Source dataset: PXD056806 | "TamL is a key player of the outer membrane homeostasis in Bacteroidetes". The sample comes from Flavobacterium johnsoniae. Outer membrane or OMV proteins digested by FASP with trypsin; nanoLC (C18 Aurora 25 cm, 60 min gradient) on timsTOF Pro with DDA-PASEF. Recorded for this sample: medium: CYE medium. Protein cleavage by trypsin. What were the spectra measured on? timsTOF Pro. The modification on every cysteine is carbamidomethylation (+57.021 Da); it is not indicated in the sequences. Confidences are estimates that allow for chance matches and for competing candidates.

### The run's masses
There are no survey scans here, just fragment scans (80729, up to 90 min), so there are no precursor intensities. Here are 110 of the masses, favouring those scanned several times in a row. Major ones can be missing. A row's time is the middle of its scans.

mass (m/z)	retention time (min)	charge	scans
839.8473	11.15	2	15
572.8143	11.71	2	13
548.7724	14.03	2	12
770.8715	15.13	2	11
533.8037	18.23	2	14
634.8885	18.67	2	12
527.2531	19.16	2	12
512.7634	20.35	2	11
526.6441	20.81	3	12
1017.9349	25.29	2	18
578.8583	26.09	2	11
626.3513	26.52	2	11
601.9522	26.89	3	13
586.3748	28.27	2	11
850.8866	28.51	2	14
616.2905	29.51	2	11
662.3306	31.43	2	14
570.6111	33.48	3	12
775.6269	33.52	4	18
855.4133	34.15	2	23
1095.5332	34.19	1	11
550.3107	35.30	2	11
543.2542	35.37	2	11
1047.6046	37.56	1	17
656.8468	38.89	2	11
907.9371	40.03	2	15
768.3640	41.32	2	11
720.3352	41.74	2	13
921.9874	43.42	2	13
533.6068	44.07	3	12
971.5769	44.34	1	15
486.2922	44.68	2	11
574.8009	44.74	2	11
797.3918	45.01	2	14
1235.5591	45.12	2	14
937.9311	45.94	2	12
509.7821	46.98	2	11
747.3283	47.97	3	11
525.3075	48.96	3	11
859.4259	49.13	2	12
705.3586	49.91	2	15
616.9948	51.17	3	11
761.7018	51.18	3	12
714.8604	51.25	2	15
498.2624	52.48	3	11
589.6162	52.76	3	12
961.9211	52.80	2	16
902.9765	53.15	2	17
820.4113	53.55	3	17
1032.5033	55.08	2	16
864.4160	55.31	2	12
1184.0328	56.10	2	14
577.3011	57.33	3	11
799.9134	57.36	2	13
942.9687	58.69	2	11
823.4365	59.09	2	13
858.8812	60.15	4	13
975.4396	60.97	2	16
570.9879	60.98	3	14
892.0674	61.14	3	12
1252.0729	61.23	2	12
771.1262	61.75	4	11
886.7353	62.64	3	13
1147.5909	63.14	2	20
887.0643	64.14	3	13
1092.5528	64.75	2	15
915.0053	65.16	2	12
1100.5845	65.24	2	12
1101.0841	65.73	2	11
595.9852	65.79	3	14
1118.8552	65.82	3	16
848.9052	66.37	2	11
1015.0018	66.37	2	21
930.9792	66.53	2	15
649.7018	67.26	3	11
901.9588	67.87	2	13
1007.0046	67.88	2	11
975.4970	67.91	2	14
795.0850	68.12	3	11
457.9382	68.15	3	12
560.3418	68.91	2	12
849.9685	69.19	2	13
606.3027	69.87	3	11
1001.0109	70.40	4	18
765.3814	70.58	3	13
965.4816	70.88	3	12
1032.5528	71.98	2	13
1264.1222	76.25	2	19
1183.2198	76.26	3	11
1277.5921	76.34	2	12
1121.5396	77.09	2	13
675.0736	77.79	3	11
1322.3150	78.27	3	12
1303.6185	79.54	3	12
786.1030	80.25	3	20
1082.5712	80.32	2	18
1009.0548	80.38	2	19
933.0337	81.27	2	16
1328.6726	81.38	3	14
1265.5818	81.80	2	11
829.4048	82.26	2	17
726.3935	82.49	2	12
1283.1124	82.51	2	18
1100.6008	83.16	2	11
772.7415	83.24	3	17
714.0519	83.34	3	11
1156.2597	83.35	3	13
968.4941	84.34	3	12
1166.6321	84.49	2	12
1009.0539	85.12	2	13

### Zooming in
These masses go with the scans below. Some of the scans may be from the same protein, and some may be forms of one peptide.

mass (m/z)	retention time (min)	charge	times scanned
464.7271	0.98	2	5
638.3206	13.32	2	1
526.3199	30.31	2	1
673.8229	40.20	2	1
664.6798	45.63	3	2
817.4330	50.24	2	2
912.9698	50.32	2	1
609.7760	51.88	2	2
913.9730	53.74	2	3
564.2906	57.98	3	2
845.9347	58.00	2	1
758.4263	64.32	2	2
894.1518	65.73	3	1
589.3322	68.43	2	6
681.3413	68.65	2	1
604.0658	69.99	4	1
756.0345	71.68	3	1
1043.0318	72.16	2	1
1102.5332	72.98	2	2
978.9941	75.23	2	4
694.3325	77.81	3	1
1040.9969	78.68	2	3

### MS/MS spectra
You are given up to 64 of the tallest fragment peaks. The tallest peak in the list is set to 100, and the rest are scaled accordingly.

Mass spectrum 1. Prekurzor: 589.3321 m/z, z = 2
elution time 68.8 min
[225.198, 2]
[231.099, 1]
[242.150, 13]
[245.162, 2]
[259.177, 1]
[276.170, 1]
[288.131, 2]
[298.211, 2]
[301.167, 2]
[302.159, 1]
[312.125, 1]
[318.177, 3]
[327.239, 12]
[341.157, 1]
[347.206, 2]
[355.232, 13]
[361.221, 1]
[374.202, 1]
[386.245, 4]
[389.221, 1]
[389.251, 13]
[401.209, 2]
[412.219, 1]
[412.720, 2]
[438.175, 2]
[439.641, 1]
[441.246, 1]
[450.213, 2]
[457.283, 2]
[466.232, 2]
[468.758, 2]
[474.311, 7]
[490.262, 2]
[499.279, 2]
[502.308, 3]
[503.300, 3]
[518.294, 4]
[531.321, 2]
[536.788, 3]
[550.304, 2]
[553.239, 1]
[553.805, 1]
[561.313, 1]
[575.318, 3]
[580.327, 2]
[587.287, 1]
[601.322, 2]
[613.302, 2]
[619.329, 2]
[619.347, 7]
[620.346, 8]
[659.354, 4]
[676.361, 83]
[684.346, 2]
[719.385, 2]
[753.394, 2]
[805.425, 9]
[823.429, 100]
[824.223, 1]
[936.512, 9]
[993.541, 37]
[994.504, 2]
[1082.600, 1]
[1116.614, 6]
Annotation: 276.170 y2 +TR, 389.251 y3 +I, 518.294 y4 +E, 619.347 y5 +T, 676.361 y6 +G, 823.429 y7 +F, 412.219 y7^2+, 936.512 y8 +L, 468.758 y8^2+, 993.541 y9 +G, 553.805 y10^2+ +L, 242.150 b3 +ALG, 355.232 b4 +L, 502.308 b5 +F, 601.322 y5-H2O, 301.167 y5-H2O^2+, 805.425 y7-H2O, 327.239 a4, 474.311 a5, 580.327 p-H2O^2+, 231.099 internal TE
Top hit: ALGLFGTEITR [99%]
From: HAD-superfamily hydrolase, subfamily IA, variant 3 (Fjoh_0350, A5FN28)

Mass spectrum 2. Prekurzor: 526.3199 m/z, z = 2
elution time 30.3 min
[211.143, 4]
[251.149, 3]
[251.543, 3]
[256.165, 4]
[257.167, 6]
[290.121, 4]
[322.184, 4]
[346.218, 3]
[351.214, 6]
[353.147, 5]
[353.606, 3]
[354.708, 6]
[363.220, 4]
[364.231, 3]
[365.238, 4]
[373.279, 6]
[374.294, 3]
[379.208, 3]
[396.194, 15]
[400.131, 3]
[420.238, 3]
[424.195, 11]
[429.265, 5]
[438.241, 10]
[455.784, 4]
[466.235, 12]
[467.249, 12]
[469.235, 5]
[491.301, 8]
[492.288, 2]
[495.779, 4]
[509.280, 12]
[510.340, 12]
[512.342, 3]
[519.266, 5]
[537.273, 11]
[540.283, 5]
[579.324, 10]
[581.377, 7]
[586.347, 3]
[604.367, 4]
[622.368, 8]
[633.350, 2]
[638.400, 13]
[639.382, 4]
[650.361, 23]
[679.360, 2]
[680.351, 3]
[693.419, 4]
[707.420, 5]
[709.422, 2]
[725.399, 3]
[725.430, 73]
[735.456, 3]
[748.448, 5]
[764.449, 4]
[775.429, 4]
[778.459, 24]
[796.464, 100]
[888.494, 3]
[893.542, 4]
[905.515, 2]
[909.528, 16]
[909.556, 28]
Annotation: 373.279 y3 +LLK, 510.340 y4 +H, 581.377 y5 +A, 638.400 y6 +G, 725.430 y7 +S, 363.220 y7^2+, 796.464 y8 +A, 909.556 y9 +L, 256.165 b3 +AAL, 679.360 b8, 905.515 b10 +LL, 707.420 y7-H2O, 354.708 y7-NH3^2+, 778.459 y8-H2O, 251.149 internal HL, 364.231 internal HLL, 379.208 internal GAHL
Top hit: AALASGAHLLK [99%]
From: HAD-superfamily hydrolase, subfamily IA, variant 3 (Fjoh_0350, A5FN28)

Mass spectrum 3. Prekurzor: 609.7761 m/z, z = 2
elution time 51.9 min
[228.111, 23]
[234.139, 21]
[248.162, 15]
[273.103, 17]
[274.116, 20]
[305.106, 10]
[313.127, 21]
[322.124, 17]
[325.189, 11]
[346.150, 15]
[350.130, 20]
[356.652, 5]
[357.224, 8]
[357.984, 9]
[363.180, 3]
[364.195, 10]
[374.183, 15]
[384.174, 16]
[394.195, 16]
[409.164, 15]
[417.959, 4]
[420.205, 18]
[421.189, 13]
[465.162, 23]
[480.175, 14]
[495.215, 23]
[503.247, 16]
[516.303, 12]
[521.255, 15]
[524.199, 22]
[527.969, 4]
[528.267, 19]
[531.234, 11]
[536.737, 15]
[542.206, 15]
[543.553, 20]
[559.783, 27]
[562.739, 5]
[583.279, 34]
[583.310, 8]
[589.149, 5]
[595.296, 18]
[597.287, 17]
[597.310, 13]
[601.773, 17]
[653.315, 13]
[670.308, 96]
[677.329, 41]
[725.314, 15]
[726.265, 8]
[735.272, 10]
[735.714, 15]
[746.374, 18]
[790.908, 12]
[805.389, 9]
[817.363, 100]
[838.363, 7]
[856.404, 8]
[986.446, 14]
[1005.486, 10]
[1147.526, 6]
Annotation: 248.162 y2 +TK, 363.180 y3 +D, 420.205 y4 +G, 583.279 y5 +Y, 670.308 y6 +S, 817.363 y7 +F, 1147.526 y10 +GSW, 986.446 y8-NH3, 536.737 y9-H2O^2+, 384.174 b4-H2O, 531.234 b5-H2O, 838.363 b8-H2O, 421.189 internal SWF
Top hit: AGSWFSYGDTK [99%]
From: Protein RecA (recA, A5FLA2)

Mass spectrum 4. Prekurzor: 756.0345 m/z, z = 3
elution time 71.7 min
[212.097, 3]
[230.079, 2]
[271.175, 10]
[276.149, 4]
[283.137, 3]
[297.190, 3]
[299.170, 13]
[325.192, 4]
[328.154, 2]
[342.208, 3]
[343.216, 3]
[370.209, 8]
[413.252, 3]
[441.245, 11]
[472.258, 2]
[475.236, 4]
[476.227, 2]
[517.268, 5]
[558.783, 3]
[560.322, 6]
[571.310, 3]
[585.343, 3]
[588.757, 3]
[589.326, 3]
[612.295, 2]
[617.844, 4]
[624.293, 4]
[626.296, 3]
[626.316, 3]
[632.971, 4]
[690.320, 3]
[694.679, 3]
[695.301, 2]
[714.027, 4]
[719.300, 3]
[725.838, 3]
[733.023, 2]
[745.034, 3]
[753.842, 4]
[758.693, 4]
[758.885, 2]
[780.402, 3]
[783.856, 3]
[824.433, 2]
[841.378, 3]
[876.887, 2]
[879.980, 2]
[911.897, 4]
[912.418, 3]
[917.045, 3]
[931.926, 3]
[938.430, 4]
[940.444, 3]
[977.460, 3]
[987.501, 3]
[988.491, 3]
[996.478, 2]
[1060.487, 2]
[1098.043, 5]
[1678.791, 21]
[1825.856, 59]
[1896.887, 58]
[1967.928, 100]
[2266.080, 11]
Annotation: 624.293 y5, 780.402 y6 +R, 690.320 y11^2+, 725.838 y12^2+ +A, 1678.791 y14 +ID, 1825.856 y15 +F, 1896.887 y16 +A, 1967.928 y17 +A, 1098.043 y20^2+ +GGI, 299.170 b4, 370.209 b5 +A, 441.245 b6 +A, 1060.487 b20^2+, 940.444 y16-NH3^2+, 271.175 a4, 413.252 a6, 2266.080 p
Top hit: AGGIAAFIDAEHAFDRNYAEK [99%]
From: Protein RecA (recA, A5FLA2)

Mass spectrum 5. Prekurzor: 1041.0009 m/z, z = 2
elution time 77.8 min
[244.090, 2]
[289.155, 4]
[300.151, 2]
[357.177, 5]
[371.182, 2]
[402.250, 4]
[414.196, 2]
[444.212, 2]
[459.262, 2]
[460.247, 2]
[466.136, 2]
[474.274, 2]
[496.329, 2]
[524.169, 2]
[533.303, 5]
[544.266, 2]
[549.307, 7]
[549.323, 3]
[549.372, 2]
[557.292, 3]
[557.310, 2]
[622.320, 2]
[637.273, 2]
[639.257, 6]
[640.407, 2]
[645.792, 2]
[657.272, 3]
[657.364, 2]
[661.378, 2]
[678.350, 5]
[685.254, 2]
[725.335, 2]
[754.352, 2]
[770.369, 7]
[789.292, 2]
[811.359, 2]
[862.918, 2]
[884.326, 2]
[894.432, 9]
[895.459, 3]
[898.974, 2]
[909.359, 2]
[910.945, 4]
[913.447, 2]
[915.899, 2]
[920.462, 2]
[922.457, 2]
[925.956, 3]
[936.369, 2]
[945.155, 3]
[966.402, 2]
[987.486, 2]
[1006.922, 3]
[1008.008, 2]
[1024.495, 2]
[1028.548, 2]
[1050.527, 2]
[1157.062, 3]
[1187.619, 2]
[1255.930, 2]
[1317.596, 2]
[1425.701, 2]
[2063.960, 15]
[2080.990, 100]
Annotation: 402.250 y3 +LNR, 549.307 y4 +F, 678.350 y5 +E, 894.432 y7 +SE, 862.918 y15^2+, 244.090 b2 +NE, 357.177 b3 +I, 414.196 b4 +G, 657.272 b6 +EN, 770.369 b7 +L, 910.945 y16-NH3^2+, 2080.990 p
Top hit: NEIGENLGNFVSEEFLNR [99%]
From: Uncharacterized membrane-anchored protein YjiN, DUF445 family (SAMN05444388_101142, A0A1M5FWI9)

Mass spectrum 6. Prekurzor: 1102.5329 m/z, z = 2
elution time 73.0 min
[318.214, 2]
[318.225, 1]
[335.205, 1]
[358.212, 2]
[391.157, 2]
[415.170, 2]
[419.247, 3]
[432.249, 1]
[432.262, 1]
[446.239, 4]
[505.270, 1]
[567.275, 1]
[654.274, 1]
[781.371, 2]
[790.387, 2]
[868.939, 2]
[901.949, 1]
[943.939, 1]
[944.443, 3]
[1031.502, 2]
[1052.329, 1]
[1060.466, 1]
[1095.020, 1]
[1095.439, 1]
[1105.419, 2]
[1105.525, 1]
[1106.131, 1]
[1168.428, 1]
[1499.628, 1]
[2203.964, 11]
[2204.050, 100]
Annotation: 432.249 y4, 1031.502 y9, 943.939 y16^2+, 446.239 b4, 1060.466 b9, 2204.050 p, 944.443 y16^2+ isotope
Top hit: LGFQPDECLIIEDNQN[+0.9840]GIK [70%]
From: HAD-superfamily hydrolase, subfamily IA, variant 3 (Fjoh_0350, A5FN28), if the peptide is right

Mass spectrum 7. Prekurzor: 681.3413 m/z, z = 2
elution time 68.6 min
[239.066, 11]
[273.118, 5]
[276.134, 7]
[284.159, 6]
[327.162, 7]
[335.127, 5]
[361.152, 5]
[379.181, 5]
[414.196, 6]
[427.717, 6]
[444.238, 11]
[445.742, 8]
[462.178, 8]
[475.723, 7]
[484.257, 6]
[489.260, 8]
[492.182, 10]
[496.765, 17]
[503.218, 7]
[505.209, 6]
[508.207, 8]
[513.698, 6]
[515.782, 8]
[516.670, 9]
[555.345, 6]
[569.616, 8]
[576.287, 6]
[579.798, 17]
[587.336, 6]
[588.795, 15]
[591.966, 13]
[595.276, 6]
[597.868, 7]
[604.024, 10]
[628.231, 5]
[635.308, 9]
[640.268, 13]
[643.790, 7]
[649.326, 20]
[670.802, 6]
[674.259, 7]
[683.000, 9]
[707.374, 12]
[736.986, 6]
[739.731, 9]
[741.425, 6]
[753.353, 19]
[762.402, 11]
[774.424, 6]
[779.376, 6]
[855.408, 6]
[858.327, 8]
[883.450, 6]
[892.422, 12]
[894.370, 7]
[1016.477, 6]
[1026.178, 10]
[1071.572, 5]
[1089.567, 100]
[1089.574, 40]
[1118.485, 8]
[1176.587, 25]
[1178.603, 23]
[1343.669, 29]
Annotation: 649.326 y5, 762.402 y6 +L, 496.765 y8^2+ +VM, 1089.567 y9 +P, 1176.587 y10 +S, 588.795 y10^2+, 273.118 b3 +NAS, 1071.572 y9-H2O, 579.798 y10-H2O^2+, 284.159 internal SPV, 503.218 internal EMIE, 505.209 internal MLEM
Top hit: NASPVMLEMIEK [90%]
From: Uncharacterized protein (BKM63_05740, A0A1J7BUJ9)

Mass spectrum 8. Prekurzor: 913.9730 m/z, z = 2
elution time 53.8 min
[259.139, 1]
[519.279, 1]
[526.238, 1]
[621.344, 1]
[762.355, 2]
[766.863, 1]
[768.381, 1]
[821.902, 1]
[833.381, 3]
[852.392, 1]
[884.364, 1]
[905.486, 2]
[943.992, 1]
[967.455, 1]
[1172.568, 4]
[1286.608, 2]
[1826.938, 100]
Annotation: 762.355 y6, 833.381 y7 +A, 1172.568 y10 +PEL, 1286.608 y11 +N, 821.902 y14^2+ +IKD, 1826.938 p
Top hit: ALIKDNPELADELEEK [90%]
From: Protein RecA (recA, A5FLA2)

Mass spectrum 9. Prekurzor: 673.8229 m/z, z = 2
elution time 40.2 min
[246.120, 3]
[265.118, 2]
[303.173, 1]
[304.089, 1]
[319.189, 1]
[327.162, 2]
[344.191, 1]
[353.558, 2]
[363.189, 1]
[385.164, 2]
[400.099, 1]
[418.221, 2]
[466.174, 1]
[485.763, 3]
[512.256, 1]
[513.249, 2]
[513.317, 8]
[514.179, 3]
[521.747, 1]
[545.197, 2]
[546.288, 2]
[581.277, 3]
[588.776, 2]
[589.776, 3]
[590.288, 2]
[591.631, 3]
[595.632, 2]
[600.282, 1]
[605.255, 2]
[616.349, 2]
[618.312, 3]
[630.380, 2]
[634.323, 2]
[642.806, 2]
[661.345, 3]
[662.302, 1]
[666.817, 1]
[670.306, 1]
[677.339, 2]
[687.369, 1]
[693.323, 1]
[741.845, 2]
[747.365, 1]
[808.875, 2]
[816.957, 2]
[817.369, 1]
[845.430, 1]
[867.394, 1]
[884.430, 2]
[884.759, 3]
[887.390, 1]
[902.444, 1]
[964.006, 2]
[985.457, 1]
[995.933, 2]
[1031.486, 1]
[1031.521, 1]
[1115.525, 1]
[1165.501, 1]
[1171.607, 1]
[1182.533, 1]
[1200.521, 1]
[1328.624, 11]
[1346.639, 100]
Compared with scan 3, this peptide measures about 128.09 Da heavier. The peaks in common include scan 3's y3, y6 and y7.
Annotation: 363.189 y3 +DTK, 670.306 y6 +SYG, 817.369 y7 +F, 344.191 b4, 677.339 b6 +WF, 1200.521 b11, 985.457 y8-H2O, 327.162 b4-NH3, 512.256 b5-H2O, 513.249 b5-NH3, 1182.533 b11-H2O, 1346.639 p
Top hit: KAGSWFSYGDTK [90%]
From: Protein RecA (recA, A5FLA2)

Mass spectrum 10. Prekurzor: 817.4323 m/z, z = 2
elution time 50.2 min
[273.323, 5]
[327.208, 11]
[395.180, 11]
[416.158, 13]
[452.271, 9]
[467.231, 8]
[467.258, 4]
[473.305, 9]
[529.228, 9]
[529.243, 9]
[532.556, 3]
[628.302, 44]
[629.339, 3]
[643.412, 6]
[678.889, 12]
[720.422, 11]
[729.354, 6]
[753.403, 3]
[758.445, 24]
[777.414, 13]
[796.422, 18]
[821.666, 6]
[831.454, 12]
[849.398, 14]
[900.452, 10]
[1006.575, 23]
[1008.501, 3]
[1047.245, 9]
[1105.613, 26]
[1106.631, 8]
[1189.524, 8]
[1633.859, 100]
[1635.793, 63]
Annotation: 473.305 y4, 643.412 y6 +GL, 758.445 y7 +D, 1006.575 y9 +TF, 1105.613 y10 +V, 416.158 b3 +YDH, 529.243 b4 +L, 628.302 b5 +V, 729.354 b6 +T, 1633.859 p
Top hit: YDHLVTFDGLPTKK [99%]
From: HAD-superfamily hydrolase, subfamily IA, variant 3 (Fjoh_0350, A5FN28)

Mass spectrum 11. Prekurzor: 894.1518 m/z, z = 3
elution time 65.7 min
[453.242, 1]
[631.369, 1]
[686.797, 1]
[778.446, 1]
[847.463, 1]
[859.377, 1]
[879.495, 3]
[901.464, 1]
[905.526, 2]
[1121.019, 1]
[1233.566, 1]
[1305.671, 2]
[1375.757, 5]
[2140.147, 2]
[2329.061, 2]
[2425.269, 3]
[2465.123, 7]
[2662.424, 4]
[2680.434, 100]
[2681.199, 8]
Annotation: 778.446 y6, 879.495 y7 +T, 1305.671 y11, 2425.269 y22, 905.526 b10, 631.369 b13^2+ +KVE, 1375.757 b14 +N, 901.464 b18^2+, 453.242 b6-H2O, 2680.434 p
Top hit: AALASGAHLLKVENPDDVTYQNIIK [90%]
From: HAD-superfamily hydrolase, subfamily IA, variant 3 (Fjoh_0350, A5FN28)

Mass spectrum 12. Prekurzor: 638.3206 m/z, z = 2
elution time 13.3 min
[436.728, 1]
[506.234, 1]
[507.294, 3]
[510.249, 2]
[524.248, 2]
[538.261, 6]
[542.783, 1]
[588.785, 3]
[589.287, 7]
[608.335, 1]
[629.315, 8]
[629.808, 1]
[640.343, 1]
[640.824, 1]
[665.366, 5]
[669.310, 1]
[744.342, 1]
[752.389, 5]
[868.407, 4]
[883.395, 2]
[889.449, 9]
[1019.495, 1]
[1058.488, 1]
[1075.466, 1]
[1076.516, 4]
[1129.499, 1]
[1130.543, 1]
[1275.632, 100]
Annotation: 507.294 y4, 608.335 y5 +T, 665.366 y6 +G, 752.389 y7 +S, 889.449 y8 +H, 538.261 y10^2+ +GE, 588.785 y11^2+ +T, 524.248 b5, 868.407 b9, 1058.488 y10-NH3, 506.234 b5-H2O, 629.315 p-H2O^2+, 629.808 p-NH3^2+, 1275.632 p
Top hit: VTGEHSGTVNFK [99%]
From: Lipid-binding protein (BKM63_00455, A0A1J7CCZ9)

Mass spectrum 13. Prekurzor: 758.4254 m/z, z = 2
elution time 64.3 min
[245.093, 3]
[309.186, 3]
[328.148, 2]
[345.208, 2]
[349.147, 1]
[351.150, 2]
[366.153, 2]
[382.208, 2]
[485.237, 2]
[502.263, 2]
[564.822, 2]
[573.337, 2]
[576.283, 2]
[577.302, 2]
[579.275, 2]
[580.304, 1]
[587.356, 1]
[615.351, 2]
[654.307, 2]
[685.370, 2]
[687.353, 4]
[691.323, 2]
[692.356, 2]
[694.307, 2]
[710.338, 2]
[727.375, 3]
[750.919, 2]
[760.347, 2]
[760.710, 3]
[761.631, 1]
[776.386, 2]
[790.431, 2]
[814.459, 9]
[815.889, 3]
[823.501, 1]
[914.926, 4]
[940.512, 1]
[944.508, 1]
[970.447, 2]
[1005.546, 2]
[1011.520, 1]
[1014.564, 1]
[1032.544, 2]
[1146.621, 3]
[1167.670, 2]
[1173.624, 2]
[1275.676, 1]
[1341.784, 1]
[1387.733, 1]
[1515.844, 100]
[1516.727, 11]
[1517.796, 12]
Annotation: 345.208 y3 +PTK, 814.459 y8, 1014.564 y10 +LS, 1387.733 y13 +LEM, 502.263 b4, 615.351 b5 +L, 944.508 b8 +SLE, 685.370 b13^2+, 485.237 b4-NH3, 577.302 b11-H2O^2+, 587.356 a5
Top hit: KLEMLSLEGGLPTK [90%]
From: HAD-superfamily hydrolase, subfamily IA, variant 3 (Fjoh_0350, A5FN28)

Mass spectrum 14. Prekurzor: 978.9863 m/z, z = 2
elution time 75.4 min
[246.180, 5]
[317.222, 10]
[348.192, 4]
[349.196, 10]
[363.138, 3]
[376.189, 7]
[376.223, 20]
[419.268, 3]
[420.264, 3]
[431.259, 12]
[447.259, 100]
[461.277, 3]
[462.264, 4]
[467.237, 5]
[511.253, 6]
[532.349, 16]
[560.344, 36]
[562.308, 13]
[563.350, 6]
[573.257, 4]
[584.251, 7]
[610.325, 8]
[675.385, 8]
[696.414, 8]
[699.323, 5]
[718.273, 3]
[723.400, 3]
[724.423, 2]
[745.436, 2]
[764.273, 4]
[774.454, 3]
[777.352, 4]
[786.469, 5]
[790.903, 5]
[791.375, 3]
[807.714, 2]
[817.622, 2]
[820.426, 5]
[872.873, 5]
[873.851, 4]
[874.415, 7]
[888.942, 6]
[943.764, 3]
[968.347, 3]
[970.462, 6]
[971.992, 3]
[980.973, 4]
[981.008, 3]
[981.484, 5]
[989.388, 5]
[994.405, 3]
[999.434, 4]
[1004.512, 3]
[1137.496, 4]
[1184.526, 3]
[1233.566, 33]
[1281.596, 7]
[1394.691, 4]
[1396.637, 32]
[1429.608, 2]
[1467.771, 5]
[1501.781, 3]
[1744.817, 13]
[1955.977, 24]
Annotation: 246.180 y2 +VK, 317.222 y3 +A, 431.259 y4 +N, 562.308 y5 +M, 675.385 y6 +L, 774.454 y7 +V, 1004.512 y9 +DD, 1233.566 y11 +ND, 1396.637 y12 +Y, 376.223 b3 +VIY, 447.259 b4 +A, 560.344 b5 +I, 723.400 b6 +Y, 1281.596 b11, 1394.691 b12 +L, 820.426 b7-NH3, 419.268 a4, 532.349 a5, 1955.977 p, 348.192 internal IYA, 461.277 internal IYAI, 511.253 internal YAIY
Top hit: VIYAIYNDDDVLMNAVK at M+1 [90%]
From: Quinol:cytochrome c oxidoreductase membrane protein (SAMN05444388_101278, A0A1M5G713)

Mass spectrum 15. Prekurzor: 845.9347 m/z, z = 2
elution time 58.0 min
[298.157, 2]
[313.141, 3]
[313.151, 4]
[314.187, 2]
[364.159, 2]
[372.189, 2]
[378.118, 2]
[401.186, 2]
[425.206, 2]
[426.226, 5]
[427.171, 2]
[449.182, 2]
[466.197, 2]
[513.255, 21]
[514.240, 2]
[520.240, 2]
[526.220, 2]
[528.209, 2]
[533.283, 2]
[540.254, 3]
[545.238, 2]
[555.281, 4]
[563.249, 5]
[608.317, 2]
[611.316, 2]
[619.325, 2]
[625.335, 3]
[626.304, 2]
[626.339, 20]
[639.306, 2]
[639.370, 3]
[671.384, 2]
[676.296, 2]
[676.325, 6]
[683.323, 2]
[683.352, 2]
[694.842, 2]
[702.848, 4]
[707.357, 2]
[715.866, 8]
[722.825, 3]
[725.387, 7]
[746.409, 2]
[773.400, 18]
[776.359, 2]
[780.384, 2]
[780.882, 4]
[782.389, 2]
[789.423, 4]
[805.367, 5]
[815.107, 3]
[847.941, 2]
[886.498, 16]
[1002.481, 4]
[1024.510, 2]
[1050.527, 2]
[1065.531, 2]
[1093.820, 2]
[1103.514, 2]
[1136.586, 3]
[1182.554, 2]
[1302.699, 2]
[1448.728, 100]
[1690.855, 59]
Annotation: 426.226 y3 +NHR, 513.255 y4 +S, 626.339 y5 +I, 773.400 y6 +F, 886.498 y7 +L, 1136.586 y9 +SY, 619.325 y10^2+ +T, 1448.728 y12 +PN, 555.281 b5, 805.367 b7 +SY, 1065.531 b9 +LF, 608.317 y5-H2O, 715.866 y12-H2O^2+, 780.384 y13-H2O^2+, 780.882 y13-NH3^2+, 1690.855 p, 313.151 internal PNT, 466.197 internal NTSY, 563.249 internal PNTSY
Top hit: LEPNTSYLFISNHR [99%]
From: 1-acyl-sn-glycerol-3-phosphate acyltransferase (SAMN05444388_101670, A0A1M5H237)

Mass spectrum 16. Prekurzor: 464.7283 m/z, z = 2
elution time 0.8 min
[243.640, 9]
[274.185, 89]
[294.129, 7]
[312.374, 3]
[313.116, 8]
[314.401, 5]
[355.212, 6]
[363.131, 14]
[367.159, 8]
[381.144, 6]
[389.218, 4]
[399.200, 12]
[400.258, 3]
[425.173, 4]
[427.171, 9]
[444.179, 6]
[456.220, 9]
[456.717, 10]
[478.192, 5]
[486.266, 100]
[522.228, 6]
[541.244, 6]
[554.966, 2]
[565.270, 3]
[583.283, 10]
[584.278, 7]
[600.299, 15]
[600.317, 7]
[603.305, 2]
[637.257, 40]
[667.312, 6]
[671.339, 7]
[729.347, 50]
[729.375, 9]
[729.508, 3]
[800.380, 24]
Annotation: 274.185 y2 +VR, 389.218 y3 +D, 486.266 y4 +P, 243.640 y4^2+, 600.317 y5 +N, 729.347 y6 +E, 800.380 y7 +A, 583.283 y5-NH3, 425.173 b4-H2O, 522.228 b5-H2O, 637.257 b6-H2O, 456.220 p-NH3^2+, 456.717 p-NH3^2+ isotope
Top hit: QAENPDVR [99%]
From: Quinol:cytochrome c oxidoreductase membrane protein (SAMN05444388_101278, A0A1M5G713)

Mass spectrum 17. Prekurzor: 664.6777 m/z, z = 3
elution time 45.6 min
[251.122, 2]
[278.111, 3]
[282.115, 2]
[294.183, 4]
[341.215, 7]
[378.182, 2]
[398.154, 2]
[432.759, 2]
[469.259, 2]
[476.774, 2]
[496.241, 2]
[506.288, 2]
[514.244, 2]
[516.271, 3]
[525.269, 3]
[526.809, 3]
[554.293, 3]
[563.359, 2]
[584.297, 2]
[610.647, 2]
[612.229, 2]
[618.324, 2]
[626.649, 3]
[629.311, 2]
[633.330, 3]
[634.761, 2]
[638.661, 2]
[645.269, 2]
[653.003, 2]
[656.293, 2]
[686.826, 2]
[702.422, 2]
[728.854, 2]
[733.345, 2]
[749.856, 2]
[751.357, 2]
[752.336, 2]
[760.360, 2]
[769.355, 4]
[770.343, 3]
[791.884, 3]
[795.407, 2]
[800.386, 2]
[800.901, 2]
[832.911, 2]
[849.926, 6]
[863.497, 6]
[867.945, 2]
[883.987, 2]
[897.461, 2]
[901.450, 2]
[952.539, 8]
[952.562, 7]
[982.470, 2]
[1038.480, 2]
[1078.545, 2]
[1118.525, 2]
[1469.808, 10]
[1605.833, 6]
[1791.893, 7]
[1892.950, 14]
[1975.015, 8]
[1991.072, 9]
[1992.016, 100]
Annotation: 294.183 y2 +FK, 563.359 y5 +AVV, 863.497 y8 +KDG, 1605.833 y15, 867.945 y16^2+ +E, 1791.893 y17 +G, 1892.950 y18 +T, 769.355 b8, 982.470 b10 +VN, 629.311 b12^2+ +FK, 686.826 b13^2+ +D, 800.386 b16^2+ +GAV, 849.926 b17^2+ +V, 554.293 y10-NH3^2+, 791.884 b16-NH3^2+, 1992.016 p
Top hit: VTGEHSGTVNFKDGAVVFK [99%]
From: Lipid-binding protein (BKM63_00455, A0A1J7CCZ9)

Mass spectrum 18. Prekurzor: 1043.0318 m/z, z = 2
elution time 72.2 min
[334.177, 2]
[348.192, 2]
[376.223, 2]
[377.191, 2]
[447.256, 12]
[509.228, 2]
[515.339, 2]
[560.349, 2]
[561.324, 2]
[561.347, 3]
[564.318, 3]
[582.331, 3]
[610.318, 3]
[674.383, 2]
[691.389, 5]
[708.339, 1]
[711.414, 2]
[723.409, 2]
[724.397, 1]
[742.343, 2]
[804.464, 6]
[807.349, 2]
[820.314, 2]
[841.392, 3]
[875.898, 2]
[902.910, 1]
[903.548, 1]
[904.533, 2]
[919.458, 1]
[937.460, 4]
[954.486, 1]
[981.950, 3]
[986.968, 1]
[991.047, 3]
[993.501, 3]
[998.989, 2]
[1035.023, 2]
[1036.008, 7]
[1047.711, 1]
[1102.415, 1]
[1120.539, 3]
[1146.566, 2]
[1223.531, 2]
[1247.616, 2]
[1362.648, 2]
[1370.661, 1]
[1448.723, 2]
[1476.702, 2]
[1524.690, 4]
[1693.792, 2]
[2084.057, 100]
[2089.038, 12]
Annotation: 691.389 y6, 804.464 y7 +L, 903.548 y8 +V, 1362.648 y12, 993.501 y17^2+, 376.223 b3 +VIY, 447.256 b4 +A, 560.349 b5 +I, 723.409 b6 +Y, 1693.792 b15-H2O
Top hit: VIYAIYNDDDVLMN[+0.9840]AVKK [65%]
From: Quinol:cytochrome c oxidoreductase membrane protein (SAMN05444388_101278, A0A1M5G713), if the peptide is right

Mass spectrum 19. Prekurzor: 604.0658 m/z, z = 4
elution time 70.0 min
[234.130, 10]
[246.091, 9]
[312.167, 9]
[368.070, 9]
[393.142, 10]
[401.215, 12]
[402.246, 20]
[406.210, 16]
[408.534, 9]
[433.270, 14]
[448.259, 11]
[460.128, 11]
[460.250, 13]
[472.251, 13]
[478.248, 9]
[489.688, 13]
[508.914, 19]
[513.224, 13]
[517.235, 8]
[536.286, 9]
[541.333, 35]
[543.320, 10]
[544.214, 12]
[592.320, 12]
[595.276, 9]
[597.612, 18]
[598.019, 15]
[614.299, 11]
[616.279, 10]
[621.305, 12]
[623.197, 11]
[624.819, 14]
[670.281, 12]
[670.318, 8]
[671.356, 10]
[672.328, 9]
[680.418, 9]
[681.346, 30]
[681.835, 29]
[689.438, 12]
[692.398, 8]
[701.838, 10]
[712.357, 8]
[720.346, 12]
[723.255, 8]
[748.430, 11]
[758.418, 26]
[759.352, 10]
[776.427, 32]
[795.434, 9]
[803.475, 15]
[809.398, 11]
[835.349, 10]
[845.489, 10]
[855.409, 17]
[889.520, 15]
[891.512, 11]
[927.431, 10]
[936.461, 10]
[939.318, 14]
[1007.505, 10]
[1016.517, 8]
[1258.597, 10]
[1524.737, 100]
Annotation: 803.475 y7, 402.246 y7^2+, 681.346 y12^2+, 1524.737 y13 +Y, 508.914 y13^3+, 936.461 y16^2+ +YAI, 776.427 b7, 889.520 b8 +I, 672.328 y12-H2O^2+, 312.167 b3-H2O, 758.418 b7-H2O, 748.430 a7, 393.142 internal YND, 460.128 internal NDDD
Top hit: SNKVIYAIYNDDDVLMNAVKK [90%]
From: Quinol:cytochrome c oxidoreductase membrane protein (SAMN05444388_101278, A0A1M5G713)

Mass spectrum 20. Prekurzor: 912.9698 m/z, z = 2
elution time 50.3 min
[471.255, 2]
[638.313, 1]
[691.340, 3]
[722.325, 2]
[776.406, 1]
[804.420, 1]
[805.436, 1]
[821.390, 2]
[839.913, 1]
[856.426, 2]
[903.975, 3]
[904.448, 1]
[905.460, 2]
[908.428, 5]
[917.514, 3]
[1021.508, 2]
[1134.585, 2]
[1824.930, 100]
Annotation: 722.325 y6, 821.390 y7 +V, 908.428 y8 +S, 1021.508 y9 +L, 1134.585 y10 +L, 856.426 y15^2+, 471.255 b4, 691.340 b6 +GY, 804.420 b7 +L, 917.514 b8 +L, 903.975 p-H2O^2+, 904.448 p-NH3^2+, 1824.930 p
Top hit: LKNDGYLLSVCSNSVR [90%]
From: HAD-superfamily hydrolase, subfamily IA, variant 3 (Fjoh_0350, A5FN28)

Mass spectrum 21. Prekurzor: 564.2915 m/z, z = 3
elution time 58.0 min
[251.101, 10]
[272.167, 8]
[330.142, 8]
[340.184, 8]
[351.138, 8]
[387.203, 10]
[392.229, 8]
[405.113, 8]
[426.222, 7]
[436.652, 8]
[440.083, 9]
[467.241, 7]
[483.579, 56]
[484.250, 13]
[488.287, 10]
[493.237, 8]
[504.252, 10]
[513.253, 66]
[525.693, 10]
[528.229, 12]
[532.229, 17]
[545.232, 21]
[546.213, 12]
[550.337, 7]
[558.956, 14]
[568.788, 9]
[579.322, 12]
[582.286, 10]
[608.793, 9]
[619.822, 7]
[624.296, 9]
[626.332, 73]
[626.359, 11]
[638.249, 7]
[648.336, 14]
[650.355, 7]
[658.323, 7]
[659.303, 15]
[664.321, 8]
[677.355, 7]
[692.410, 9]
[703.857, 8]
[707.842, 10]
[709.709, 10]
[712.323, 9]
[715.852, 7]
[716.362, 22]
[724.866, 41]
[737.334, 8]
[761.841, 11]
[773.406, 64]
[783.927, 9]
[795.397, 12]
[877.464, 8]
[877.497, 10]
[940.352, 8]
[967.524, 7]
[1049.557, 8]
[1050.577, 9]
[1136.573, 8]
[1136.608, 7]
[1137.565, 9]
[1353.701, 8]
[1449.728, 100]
The same neutral mass as scan 15, in a different charge state and at about the same time. Recurring here: that scan's y3, y4, y5, y6 and y9.
Annotation: 426.222 y3 +NHR, 513.253 y4 +S, 626.332 y5 +I, 773.406 y6 +F, 387.203 y6^2+, 1049.557 y8 +YL, 1136.573 y9 +S, 568.788 y9^2+, 724.866 y12^2+ +PNT, 483.579 y12^3+, 340.184 b3 +LEP, 715.852 y12-H2O^2+, 716.362 y12-NH3^2+, 624.296 b6-H2O
Top hit: LEPNTSYLFISNHR [99%]
From: 1-acyl-sn-glycerol-3-phosphate acyltransferase (SAMN05444388_101670, A0A1M5H237)

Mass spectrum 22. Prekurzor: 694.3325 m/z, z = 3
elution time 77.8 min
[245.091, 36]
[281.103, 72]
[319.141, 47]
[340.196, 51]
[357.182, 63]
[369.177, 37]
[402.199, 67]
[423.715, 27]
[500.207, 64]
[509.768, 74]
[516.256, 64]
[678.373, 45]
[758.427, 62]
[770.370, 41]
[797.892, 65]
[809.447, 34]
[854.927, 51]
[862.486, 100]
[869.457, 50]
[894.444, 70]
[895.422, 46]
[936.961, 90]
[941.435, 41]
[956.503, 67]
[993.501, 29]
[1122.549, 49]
The same neutral mass as scan 5, in a different charge state and at about the same time. Recurring here: that scan's b3, b7 and y7.
Annotation: 894.444 y7, 993.501 y8 +V, 357.182 b3 +NEI, 770.370 b7, 941.435 b9 +GN, 1122.549 y9-H2O, 319.141 internal GNF
Top hit: NEIGENLGNFVSEEFLNR [90%]
From: Uncharacterized membrane-anchored protein YjiN, DUF445 family (SAMN05444388_101142, A0A1M5FWI9)

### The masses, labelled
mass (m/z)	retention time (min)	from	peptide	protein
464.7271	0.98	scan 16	QAENPDVR	Quinol:cytochrome c oxidoreductase membrane protein (A0A1M5G713)
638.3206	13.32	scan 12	VTGEHSGTVNFK	Lipid-binding protein (A0A1J7CCZ9)
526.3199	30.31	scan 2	AALASGAHLLK	HAD-superfamily hydrolase, subfamily IA, variant 3 (A5FN28)
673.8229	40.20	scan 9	KAGSWFSYGDTK	recA
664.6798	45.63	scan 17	VTGEHSGTVNFKDGAVVFK	Lipid-binding protein (A0A1J7CCZ9)
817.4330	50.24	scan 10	YDHLVTFDGLPTKK	HAD-superfamily hydrolase, subfamily IA, variant 3 (A5FN28)
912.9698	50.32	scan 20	LKNDGYLLSVCSNSVR	HAD-superfamily hydrolase, subfamily IA, variant 3 (A5FN28)
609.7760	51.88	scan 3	AGSWFSYGDTK	recA
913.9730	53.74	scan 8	ALIKDNPELADELEEK	recA
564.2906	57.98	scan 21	LEPNTSYLFISNHR	1-acyl-sn-glycerol-3-phosphate acyltransferase (A0A1M5H237)
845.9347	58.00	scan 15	LEPNTSYLFISNHR	1-acyl-sn-glycerol-3-phosphate acyltransferase (A0A1M5H237)
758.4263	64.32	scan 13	KLEMLSLEGGLPTK	HAD-superfamily hydrolase, subfamily IA, variant 3 (A5FN28)
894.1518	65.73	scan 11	AALASGAHLLKVENPDDVTYQNIIK	HAD-superfamily hydrolase, subfamily IA, variant 3 (A5FN28)
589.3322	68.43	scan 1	ALGLFGTEITR	HAD-superfamily hydrolase, subfamily IA, variant 3 (A5FN28)
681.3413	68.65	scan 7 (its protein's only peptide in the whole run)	NASPVMLEMIEK	Uncharacterized protein (A0A1J7BUJ9) (rests on one peptide)
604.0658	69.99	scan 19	SNKVIYAIYNDDDVLMNAVKK	Quinol:cytochrome c oxidoreductase membrane protein (A0A1M5G713)
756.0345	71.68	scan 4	AGGIAAFIDAEHAFDRNYAEK	recA
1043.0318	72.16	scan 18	VIYAIYNDDDVLMN[+0.9840]AVKK (uncertain)	Quinol:cytochrome c oxidoreductase membrane protein (A0A1M5G713), if the peptide is right
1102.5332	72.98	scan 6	LGFQPDECLIIEDNQN[+0.9840]GIK (uncertain)	HAD-superfamily hydrolase, subfamily IA, variant 3 (A5FN28), if the peptide is right
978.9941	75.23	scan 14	VIYAIYNDDDVLMNAVK at M+1	Quinol:cytochrome c oxidoreductase membrane protein (A0A1M5G713)
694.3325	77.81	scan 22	NEIGENLGNFVSEEFLNR	Uncharacterized membrane-anchored protein YjiN, DUF445 family (A0A1M5FWI9)
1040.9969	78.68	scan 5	NEIGENLGNFVSEEFLNR	Uncharacterized membrane-anchored protein YjiN, DUF445 family (A0A1M5FWI9)

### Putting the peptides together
- Scans 1, 2, 10, 11, 13 and 20: 6 peptides of HAD-superfamily hydrolase, subfamily IA, variant 3 (Fjoh_0350, A5FN28). These scans cover residues 28-66, 100-115 and 176-200 of its 208 residues. Scan 6 may belong here too.
- Scans 3, 4, 8 and 9: 4 peptides of Protein RecA (recA, A5FLA2). These scans cover residues 88-108, 288-299 and 309-324 of its 335 residues.
- Scans 12 and 17: 2 peptides of Lipid-binding protein (BKM63_00455, A0A1J7CCZ9). These scans cover residues 41-59 of its 188 residues.
- Scans 14, 16 and 19: 3 peptides of Quinol:cytochrome c oxidoreductase membrane protein (SAMN05444388_101278, A0A1M5G713). These scans cover residues 2-22 and 130-137 of its 174 residues. Scan 18 may belong here too.